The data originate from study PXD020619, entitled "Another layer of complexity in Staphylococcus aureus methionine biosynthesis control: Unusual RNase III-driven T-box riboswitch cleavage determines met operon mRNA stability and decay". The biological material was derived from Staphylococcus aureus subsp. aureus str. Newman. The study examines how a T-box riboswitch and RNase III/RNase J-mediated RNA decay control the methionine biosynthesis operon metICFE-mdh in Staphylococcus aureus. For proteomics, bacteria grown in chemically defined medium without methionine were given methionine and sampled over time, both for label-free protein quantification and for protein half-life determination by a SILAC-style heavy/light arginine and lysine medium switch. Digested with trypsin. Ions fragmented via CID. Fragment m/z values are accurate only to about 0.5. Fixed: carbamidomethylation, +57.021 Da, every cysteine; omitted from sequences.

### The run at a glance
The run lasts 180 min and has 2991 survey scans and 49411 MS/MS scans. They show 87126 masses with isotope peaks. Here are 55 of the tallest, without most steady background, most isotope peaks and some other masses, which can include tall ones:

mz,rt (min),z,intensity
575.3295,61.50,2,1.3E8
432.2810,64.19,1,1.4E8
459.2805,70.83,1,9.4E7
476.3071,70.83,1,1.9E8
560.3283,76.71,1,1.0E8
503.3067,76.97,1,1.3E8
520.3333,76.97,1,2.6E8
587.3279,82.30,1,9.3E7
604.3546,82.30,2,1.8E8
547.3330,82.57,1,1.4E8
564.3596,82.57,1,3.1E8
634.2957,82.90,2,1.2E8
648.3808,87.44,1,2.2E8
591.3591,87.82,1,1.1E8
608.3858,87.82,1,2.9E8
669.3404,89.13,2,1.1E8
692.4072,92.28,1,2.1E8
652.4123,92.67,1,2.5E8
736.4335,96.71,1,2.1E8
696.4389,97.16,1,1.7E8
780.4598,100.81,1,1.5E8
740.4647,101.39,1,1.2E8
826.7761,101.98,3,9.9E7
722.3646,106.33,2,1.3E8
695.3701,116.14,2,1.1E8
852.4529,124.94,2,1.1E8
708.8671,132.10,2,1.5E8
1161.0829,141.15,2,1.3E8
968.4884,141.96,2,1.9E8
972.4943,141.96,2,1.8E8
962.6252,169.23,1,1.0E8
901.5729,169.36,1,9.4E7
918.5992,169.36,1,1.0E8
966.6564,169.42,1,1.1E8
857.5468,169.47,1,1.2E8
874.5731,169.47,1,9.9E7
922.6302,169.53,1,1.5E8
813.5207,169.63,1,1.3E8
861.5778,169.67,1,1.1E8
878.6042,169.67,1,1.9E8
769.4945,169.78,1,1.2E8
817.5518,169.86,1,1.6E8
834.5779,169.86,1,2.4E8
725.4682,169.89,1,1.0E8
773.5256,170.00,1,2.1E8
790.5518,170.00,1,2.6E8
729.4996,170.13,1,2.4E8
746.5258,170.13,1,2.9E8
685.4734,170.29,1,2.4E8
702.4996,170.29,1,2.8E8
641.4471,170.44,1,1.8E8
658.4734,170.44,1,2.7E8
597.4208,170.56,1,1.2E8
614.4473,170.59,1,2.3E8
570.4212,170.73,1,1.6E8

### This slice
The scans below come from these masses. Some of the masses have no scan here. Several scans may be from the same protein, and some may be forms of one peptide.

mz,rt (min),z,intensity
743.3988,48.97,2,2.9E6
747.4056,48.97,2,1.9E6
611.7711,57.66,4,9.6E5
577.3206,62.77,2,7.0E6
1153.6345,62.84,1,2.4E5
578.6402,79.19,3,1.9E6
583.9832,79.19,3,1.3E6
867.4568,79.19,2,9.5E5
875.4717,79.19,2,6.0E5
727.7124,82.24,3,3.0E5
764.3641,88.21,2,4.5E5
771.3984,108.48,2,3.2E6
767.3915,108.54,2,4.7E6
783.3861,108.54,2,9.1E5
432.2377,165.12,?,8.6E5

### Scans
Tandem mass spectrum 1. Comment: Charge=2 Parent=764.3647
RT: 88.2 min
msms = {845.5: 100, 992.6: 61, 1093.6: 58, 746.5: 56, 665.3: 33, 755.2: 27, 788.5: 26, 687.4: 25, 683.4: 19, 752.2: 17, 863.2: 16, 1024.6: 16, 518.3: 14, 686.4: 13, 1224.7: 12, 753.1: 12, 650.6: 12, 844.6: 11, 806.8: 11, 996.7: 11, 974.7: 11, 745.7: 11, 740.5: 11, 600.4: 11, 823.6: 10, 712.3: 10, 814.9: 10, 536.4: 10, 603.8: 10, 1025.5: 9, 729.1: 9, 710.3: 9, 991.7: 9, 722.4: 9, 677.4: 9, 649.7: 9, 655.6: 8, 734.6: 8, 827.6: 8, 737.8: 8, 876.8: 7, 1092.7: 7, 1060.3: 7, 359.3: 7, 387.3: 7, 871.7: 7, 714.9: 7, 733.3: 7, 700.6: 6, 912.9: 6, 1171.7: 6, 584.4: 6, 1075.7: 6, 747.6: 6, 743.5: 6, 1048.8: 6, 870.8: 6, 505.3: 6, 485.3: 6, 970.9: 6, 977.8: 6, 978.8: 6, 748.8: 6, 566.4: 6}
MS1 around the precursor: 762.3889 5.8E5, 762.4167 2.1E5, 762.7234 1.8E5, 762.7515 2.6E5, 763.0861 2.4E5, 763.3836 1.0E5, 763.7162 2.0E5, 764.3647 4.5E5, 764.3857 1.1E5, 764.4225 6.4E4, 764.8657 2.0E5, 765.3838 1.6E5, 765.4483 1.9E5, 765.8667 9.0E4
ID: VGFMTFGTSDQTTK(+8) (confidence 99%)
Peaks accounted for: 485.3 y4, 600.4 y5, 687.4 y6, 788.5 y7, 845.5 y8, 992.6 y9, 1093.6 y10, 1224.7 y11, 686.4 y12 2+, 714.9 y13 2+, 536.4 b5, 683.4 b6, 740.5 b7, 1171.7 b11, 1075.7 y10-H2O, 518.3 b5-H2O, 665.3 b6-H2O, 722.4 b7-H2O

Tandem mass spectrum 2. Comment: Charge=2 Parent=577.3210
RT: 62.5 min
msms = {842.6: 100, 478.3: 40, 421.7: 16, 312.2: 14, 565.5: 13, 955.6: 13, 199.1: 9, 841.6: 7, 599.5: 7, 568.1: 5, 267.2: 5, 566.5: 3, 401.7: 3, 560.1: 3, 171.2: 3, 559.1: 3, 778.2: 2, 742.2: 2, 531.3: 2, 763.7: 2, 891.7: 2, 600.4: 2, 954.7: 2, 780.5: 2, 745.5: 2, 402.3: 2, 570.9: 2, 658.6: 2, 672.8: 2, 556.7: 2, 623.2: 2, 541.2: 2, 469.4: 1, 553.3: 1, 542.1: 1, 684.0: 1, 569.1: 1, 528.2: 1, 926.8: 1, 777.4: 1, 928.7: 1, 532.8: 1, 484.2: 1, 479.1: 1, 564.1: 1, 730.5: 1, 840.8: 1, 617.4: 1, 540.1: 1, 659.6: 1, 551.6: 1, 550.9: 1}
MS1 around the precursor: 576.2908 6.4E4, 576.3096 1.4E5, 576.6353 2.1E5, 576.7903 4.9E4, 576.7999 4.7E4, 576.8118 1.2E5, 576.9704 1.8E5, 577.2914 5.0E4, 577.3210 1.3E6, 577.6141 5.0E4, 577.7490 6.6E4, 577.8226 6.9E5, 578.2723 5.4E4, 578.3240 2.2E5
ID: VVIPSGPYDAK(+8) (confidence 99%)
Peaks accounted for: 842.6 y8, 421.7 y8 2+, 955.6 y9, 478.3 y9 2+, 199.1 b2, 312.2 b3, 171.2 a2

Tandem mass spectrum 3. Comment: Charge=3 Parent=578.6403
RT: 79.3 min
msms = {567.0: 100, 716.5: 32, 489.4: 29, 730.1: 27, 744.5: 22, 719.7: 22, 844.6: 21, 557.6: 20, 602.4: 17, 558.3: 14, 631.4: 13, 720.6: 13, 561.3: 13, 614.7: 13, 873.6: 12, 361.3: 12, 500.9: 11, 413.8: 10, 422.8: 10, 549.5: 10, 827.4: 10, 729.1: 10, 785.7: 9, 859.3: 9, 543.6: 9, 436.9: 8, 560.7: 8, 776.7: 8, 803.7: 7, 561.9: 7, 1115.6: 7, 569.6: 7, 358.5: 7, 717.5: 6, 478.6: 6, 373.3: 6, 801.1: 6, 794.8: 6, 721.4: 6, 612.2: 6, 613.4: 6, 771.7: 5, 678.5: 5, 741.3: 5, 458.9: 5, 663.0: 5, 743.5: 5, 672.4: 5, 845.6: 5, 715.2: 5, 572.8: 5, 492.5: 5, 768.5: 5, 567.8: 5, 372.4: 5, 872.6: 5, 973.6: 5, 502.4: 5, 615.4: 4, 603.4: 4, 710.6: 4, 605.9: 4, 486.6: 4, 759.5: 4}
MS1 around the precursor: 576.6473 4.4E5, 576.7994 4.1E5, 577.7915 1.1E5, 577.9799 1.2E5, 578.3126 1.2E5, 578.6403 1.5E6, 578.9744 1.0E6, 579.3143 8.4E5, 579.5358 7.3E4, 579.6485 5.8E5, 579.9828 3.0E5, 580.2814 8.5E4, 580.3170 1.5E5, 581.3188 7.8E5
ID: QFDKEIEQNIQTLK (confidence 99%)
Peaks accounted for: 361.3 y3, 489.4 y4, 602.4 y5, 716.5 y6, 844.6 y7, 422.8 y7 2+, 973.6 y8, 672.4 y11 2+, 730.1 y12 2+, 803.7 y13 2+, 567.0 b9 2+, 413.8 y7-H2O 2+, 373.3 b3-H2O, 631.4 b5-NH3, 743.5 b6-H2O, 744.5 b6-NH3, 436.9 b7-H2O 2+, 500.9 b8-H2O 2+, 729.1 b12-H2O 2+, 785.7 b13-H2O 2+, 603.4 y5 iso1, 717.5 y6 iso1, 845.6 y7 iso1

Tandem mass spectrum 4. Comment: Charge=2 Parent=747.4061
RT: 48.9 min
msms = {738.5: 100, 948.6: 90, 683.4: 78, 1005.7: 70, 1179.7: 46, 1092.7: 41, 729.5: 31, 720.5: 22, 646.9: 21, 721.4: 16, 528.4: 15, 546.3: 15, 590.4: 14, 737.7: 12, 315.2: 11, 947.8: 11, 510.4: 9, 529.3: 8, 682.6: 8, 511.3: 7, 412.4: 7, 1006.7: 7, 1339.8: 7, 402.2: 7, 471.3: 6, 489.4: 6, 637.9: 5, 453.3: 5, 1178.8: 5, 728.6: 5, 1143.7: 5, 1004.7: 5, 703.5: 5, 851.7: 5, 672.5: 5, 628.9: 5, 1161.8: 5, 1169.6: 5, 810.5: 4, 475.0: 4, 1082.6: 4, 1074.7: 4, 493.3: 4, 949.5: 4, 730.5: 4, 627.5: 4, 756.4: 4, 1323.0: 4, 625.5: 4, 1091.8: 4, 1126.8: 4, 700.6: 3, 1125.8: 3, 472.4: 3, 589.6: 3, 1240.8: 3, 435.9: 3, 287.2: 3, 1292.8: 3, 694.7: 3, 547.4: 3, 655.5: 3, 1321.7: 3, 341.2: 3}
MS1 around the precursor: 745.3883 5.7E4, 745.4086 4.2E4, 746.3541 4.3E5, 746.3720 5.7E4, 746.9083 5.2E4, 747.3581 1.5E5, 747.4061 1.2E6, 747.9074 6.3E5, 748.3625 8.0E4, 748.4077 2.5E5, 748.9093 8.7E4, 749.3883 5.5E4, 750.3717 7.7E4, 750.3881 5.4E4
ID: SNISSGPLPTQSAVK(+8) (confidence 99%)
Peaks accounted for: 412.4 y4, 851.7 y8, 948.6 y9, 475.0 y9 2+, 1005.7 y10, 1092.7 y11, 1179.7 y12, 590.4 y12 2+, 1292.8 y13, 646.9 y13 2+, 315.2 b3, 402.2 b4, 489.4 b5, 546.3 b6, 756.4 b8, 1082.6 b11, 1169.6 b12, 1240.8 b13, 1339.8 b14, 720.5 y7-H2O, 1074.7 y11-H2O, 1161.8 y12-H2O, 471.3 b5-H2O, 528.4 b6-H2O, 625.5 b7-H2O, 1321.7 b14-H2O, 287.2 a3, 547.4 b6 iso1, 949.5 y9 iso1, 1006.7 y10 iso1

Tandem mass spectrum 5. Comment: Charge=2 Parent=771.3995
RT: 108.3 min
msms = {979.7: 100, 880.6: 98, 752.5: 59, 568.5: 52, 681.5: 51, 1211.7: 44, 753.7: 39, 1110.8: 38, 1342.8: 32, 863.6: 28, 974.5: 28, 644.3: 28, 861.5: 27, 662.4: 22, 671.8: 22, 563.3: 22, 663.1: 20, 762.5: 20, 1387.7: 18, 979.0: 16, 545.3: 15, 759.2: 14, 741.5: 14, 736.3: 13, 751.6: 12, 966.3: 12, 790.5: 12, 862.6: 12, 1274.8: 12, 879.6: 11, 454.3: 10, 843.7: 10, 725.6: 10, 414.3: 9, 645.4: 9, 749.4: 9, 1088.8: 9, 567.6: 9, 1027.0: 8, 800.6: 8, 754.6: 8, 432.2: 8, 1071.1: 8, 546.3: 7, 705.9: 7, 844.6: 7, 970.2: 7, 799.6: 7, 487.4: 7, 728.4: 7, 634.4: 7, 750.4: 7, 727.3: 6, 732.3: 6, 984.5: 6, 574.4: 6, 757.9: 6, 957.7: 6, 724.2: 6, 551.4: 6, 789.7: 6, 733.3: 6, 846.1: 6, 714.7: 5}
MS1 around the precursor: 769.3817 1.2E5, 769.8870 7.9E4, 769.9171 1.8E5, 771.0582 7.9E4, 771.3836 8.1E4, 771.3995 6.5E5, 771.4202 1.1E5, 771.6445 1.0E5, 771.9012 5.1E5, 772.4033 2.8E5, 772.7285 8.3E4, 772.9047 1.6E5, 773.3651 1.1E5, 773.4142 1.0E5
ID: AQMTMVQAINDALK(+8) (confidence 99%)
Peaks accounted for: 454.3 y4, 568.5 y5, 681.5 y6, 752.5 y7, 880.6 y8, 979.7 y9, 1110.8 y10, 1211.7 y11, 1342.8 y12, 671.8 y12 2+, 736.3 y13 2+, 432.2 b4, 563.3 b5, 662.4 b6, 790.5 b7, 861.5 b8, 974.5 b9, 1274.8 b12, 1387.7 b13, 551.4 y5-NH3, 863.6 y8-NH3, 663.1 y12-H2O 2+, 414.3 b4-H2O, 545.3 b5-H2O, 644.3 b6-H2O, 634.4 a6

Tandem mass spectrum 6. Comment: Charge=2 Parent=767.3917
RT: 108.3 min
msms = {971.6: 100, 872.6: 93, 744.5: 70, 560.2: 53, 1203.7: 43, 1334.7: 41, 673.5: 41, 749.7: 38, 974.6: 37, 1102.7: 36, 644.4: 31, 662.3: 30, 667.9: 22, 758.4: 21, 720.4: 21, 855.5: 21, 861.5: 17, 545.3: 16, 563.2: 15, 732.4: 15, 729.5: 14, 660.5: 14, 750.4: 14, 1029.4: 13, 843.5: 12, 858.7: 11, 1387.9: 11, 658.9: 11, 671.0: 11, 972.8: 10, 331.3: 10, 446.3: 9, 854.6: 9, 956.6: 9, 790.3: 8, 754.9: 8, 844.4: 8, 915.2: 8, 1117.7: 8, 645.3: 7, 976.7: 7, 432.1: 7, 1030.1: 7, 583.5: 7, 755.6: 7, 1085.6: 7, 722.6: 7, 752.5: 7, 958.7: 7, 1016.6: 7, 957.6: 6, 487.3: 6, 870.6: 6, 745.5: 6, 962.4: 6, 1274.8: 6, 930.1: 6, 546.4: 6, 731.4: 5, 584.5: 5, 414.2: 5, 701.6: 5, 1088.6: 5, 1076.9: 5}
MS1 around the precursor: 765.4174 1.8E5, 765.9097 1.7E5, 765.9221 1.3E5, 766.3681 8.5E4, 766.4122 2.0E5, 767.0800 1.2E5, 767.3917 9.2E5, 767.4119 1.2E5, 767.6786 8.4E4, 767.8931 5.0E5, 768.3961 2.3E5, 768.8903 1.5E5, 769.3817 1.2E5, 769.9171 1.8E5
Against scan 5, the neutral mass is about 8.02 Da lighter. Recurring here: scan 5's b4, b5, b6, b7, b8, b9, b12 and b13. Shifted by that mass: scan 5's y4 to 446.3, y5 to 560.2, y6 to 673.5, y7 to 744.5, y8 to 872.6.
ID: AQMTMVQAINDALK (confidence 99%)
Peaks accounted for: 446.3 y4, 560.2 y5, 673.5 y6, 744.5 y7, 872.6 y8, 971.6 y9, 1102.7 y10, 1203.7 y11, 1334.7 y12, 667.9 y12 2+, 432.1 b4, 563.2 b5, 662.3 b6, 790.3 b7, 861.5 b8, 974.6 b9, 1088.6 b10, 1274.8 b12, 1387.9 b13, 854.6 y8-H2O, 855.5 y8-NH3, 1085.6 y10-NH3, 658.9 y12-H2O 2+, 414.2 b4-H2O, 545.3 b5-H2O, 644.4 b6-H2O, 843.5 b8-H2O, 956.6 b9-H2O, 331.3 y3 or b3, 758.4 p-H2O 2+, 745.5 y7 iso1, 972.8 y9 iso1

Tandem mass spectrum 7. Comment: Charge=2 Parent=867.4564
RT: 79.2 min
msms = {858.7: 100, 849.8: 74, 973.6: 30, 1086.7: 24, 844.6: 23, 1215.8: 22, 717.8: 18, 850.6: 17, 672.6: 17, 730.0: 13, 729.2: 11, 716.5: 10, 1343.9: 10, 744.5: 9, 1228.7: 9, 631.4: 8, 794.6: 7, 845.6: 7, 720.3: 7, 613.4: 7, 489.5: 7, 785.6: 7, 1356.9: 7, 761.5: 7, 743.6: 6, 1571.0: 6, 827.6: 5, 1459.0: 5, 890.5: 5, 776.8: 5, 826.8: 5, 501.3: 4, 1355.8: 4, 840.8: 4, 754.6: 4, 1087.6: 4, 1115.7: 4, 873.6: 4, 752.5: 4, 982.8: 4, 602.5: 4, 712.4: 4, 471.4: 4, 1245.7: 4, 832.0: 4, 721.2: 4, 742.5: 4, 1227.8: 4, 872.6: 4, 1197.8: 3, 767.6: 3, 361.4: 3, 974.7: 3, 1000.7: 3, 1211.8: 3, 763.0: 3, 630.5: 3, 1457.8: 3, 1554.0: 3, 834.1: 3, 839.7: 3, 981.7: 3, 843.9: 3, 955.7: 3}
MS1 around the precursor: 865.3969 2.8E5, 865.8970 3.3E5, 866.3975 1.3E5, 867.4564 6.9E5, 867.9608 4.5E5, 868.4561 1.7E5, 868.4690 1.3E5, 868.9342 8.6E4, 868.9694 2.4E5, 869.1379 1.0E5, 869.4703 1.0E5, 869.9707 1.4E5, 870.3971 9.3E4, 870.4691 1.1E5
The same neutral mass as scan 3, at another charge and at about the same time. Recurring here: that scan's y3, y4, y5, y6, y7, y8, y11 2+ and y12 2+.
ID: QFDKEIEQNIQTLK (confidence 99%)
Peaks accounted for: 361.4 y3, 489.5 y4, 602.5 y5, 716.5 y6, 844.6 y7, 973.6 y8, 1086.7 y9, 1215.8 y10, 1343.9 y11, 672.6 y11 2+, 1459.0 y12, 730.0 y12 2+, 761.5 b6, 890.5 b7, 1245.7 b10, 471.4 y4-H2O, 827.6 y7-NH3, 1197.8 y10-H2O, 501.3 b4-H2O, 630.5 b5-H2O, 631.4 b5-NH3, 743.6 b6-H2O, 744.5 b6-NH3, 872.6 b7-H2O, 873.6 b7-NH3, 1000.7 b8-H2O, 1115.7 b9-NH3, 1227.8 b10-H2O, 1228.7 b10-NH3, 1355.8 b11-H2O, 1356.9 b11-NH3, 1457.8 b12-NH3, 729.2 b12-H2O 2+, 1571.0 b13-NH3, 858.7 p-H2O 2+, 845.6 y7 iso1, 974.7 y8 iso1, 1087.6 y9 iso1

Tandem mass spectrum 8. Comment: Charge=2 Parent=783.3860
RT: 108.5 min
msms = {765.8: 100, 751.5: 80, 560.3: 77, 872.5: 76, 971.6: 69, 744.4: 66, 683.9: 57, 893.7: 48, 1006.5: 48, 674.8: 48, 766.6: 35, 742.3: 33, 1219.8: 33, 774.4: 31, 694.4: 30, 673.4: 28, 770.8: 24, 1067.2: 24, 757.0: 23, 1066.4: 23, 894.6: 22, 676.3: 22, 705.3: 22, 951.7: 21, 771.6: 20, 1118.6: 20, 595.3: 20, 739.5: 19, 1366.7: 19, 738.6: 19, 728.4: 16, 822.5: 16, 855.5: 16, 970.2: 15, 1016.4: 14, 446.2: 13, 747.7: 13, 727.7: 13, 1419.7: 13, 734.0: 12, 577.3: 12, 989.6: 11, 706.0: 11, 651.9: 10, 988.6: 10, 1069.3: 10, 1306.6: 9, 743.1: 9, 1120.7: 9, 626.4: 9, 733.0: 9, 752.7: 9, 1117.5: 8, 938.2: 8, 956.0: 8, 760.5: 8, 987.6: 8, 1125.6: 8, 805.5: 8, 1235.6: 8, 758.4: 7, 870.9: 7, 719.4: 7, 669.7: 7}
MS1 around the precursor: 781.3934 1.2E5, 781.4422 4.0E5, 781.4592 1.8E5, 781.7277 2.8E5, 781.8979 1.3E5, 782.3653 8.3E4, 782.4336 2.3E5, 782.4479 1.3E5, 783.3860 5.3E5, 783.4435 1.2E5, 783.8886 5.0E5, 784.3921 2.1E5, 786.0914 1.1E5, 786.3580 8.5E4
Compared with scan 6, the neutral mass is about 31.99 Da heavier. The peaks in common include scan 6's y4, y5, y6, y7, y8 and y9. Shifted by that mass: that scan's b5 to 595.3, b6 to 694.4, b7 to 822.5, b9 to 1006.5, b10 to 1120.7.
ID: AQM(ox)TM(ox)VQAINDALK (confidence 99%)
Peaks accounted for: 446.2 y4, 560.3 y5, 673.4 y6, 744.4 y7, 872.5 y8, 971.6 y9, 1118.6 y10, 1219.8 y11, 1366.7 y12, 683.9 y12 2+, 595.3 b5, 694.4 b6, 822.5 b7, 1006.5 b9, 1120.7 b10, 1235.6 b11, 1306.6 b12, 1419.7 b13, 855.5 y8-NH3, 577.3 b5-H2O, 676.3 b6-H2O, 805.5 b7-NH3, 774.4 p-H2O 2+

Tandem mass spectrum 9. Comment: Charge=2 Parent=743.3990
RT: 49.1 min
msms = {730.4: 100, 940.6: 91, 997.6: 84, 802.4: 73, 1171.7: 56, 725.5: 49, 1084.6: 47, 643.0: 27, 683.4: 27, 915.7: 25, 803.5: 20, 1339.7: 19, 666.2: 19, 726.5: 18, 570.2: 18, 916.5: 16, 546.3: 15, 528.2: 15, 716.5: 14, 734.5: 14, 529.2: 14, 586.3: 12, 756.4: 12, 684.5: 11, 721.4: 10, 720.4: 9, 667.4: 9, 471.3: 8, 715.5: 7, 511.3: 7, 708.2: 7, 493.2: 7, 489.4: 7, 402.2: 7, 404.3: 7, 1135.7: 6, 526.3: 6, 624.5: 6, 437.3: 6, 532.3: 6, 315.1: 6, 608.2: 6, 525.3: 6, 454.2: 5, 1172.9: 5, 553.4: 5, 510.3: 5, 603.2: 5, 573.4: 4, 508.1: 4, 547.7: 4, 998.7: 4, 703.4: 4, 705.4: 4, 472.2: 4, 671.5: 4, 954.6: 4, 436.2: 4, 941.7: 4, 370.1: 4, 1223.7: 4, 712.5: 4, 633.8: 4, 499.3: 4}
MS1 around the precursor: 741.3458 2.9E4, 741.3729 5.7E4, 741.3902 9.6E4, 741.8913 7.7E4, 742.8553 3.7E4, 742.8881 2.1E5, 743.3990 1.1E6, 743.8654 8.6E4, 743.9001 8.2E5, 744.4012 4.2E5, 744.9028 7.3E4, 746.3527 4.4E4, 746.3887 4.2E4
Compared with scan 4, this peptide measures about 8.01 Da lighter. Shared peaks include scan 4's b3, b4, b5, b6, b8 and b14. Moved by the same mass: that scan's y4 to 404.3, y9 to 940.6, y10 to 997.6, y11 to 1084.6, y12 to 1171.7.
ID: SNISSGPLPTQSAVK (confidence 99%)
Peaks accounted for: 404.3 y4, 532.3 y5, 730.4 y7, 940.6 y9, 997.6 y10, 499.3 y10 2+, 1084.6 y11, 1171.7 y12, 586.3 y12 2+, 643.0 y13 2+, 315.1 b3, 402.2 b4, 489.4 b5, 546.3 b6, 756.4 b8, 954.6 b10, 1339.7 b14, 712.5 y7-H2O, 471.3 b5-H2O, 528.2 b6-H2O, 1223.7 b13-NH3, 734.5 p-H2O 2+, 941.7 y9 iso1, 998.7 y10 iso1, 1172.9 y12 iso1

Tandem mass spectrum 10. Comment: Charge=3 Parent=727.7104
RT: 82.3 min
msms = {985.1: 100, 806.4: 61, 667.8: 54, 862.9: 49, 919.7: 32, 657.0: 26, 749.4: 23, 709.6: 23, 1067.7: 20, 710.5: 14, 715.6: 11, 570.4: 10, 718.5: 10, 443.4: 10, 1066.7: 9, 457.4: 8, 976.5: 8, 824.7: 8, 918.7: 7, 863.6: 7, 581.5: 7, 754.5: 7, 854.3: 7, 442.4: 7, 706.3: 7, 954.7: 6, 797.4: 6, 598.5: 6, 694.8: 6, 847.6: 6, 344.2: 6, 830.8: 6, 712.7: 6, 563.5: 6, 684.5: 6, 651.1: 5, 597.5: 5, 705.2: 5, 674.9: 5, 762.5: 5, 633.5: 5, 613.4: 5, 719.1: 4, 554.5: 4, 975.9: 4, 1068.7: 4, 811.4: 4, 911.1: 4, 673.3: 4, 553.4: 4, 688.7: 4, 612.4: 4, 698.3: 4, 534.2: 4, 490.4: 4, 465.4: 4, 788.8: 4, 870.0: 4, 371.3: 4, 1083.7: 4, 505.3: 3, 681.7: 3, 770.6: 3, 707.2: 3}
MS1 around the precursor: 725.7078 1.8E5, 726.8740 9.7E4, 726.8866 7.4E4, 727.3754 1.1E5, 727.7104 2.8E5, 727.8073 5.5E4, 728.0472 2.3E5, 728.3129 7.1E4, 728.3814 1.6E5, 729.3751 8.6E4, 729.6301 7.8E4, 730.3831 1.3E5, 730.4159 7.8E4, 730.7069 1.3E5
ID: VIMILNYPNNPTGYTPTHK(+8) (confidence 99%)
Peaks accounted for: 490.4 y4, 754.5 y6, 811.4 y7, 505.3 y9 2+, 667.8 y12 2+, 749.4 y13 2+, 806.4 y14 2+, 862.9 y15 2+, 919.7 y16 2+, 985.1 y17 2+, 344.2 b3, 457.4 b4, 570.4 b5, 684.5 b6, 847.6 b7, 976.5 y17-H2O 2+ or y17-NH3 2+

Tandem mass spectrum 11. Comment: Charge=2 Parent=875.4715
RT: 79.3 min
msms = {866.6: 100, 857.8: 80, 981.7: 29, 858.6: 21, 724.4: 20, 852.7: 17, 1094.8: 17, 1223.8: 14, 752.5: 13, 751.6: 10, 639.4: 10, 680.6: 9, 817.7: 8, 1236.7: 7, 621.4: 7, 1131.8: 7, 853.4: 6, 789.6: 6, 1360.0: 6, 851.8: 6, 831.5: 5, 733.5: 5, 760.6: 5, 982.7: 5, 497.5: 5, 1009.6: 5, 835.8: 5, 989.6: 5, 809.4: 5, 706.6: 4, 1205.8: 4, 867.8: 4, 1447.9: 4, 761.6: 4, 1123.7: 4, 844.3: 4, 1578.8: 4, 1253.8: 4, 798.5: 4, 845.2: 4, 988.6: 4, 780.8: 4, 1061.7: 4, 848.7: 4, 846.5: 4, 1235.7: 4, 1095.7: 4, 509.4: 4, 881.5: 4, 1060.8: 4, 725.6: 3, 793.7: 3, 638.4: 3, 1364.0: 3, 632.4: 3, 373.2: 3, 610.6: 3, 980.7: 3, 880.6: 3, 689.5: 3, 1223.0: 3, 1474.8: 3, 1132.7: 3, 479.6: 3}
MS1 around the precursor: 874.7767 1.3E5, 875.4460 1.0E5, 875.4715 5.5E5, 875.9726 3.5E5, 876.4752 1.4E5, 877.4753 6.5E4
Compared with scan 7, the neutral mass is about 16.03 Da heavier. Shifted by that mass, divided by the ion's charge: that scan's y11 to 1360.0, y11 2+ to 680.6, y12 to 1474.8.
ID: QFDK(+8)EIEQNIQTLK(+8) (confidence 99%)
Peaks accounted for: 497.5 y4, 610.6 y5, 724.4 y6, 852.7 y7, 981.7 y8, 1094.8 y9, 1223.8 y10, 1360.0 y11, 680.6 y11 2+, 1474.8 y12, 1253.8 b10, 706.6 y6-H2O, 1205.8 y10-H2O, 373.2 b3-H2O, 509.4 b4-H2O, 638.4 b5-H2O, 639.4 b5-NH3, 751.6 b6-H2O, 752.5 b6-NH3, 880.6 b7-H2O, 881.5 b7-NH3, 1009.6 b8-NH3, 1123.7 b9-NH3, 1235.7 b10-H2O, 1236.7 b10-NH3, 866.6 p-H2O 2+, 725.6 y6 iso1, 982.7 y8 iso1, 1095.7 y9 iso1

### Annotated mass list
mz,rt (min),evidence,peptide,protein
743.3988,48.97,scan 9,SNISSGPLPTQSAVK,Aspartate transaminase (A0A0H3K9C1)
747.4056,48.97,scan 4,SNISSGPLPTQSAVK(+8),Aspartate transaminase (A0A0H3K9C1)
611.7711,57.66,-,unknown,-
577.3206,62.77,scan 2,VVIPSGPYDAK(+8),pdhB
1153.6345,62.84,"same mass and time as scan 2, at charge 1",VVIPSGPYDAK(+8),pdhB
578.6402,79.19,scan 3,QFDKEIEQNIQTLK,Aspartate transaminase (A0A0H3K9C1)
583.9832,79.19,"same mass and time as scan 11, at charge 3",QFDK(+8)EIEQNIQTLK(+8),Aspartate transaminase (A0A0H3K9C1)
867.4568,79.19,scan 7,QFDKEIEQNIQTLK,Aspartate transaminase (A0A0H3K9C1)
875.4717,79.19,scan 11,QFDK(+8)EIEQNIQTLK(+8),Aspartate transaminase (A0A0H3K9C1)
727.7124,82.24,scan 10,VIMILNYPNNPTGYTPTHK(+8),Aspartate transaminase (A0A0H3K9C1)
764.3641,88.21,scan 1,VGFMTFGTSDQTTK(+8),Aspartate transaminase (A0A0H3K9C1)
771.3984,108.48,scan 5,AQMTMVQAINDALK(+8),pdhB
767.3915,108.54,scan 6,AQMTMVQAINDALK,pdhB
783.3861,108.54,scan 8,AQM(ox)TM(ox)VQAINDALK,pdhB
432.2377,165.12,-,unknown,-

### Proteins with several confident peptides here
- Scans 1, 3, 4, 7, 9, 10 and 11: 4 peptides of Aspartate transaminase (NWMN_1871, A0A0H3K9C1). These scans cover residues 189-207, 278-291, 304-318 and 326-339 of its 428 residues.
- Scans 2, 5, 6 and 8: 2 peptides of Pyruvate dehydrogenase E1 component subunit beta (pdhB, P0A0A3). These scans cover residues 2-15 and 145-155 of its 325 residues.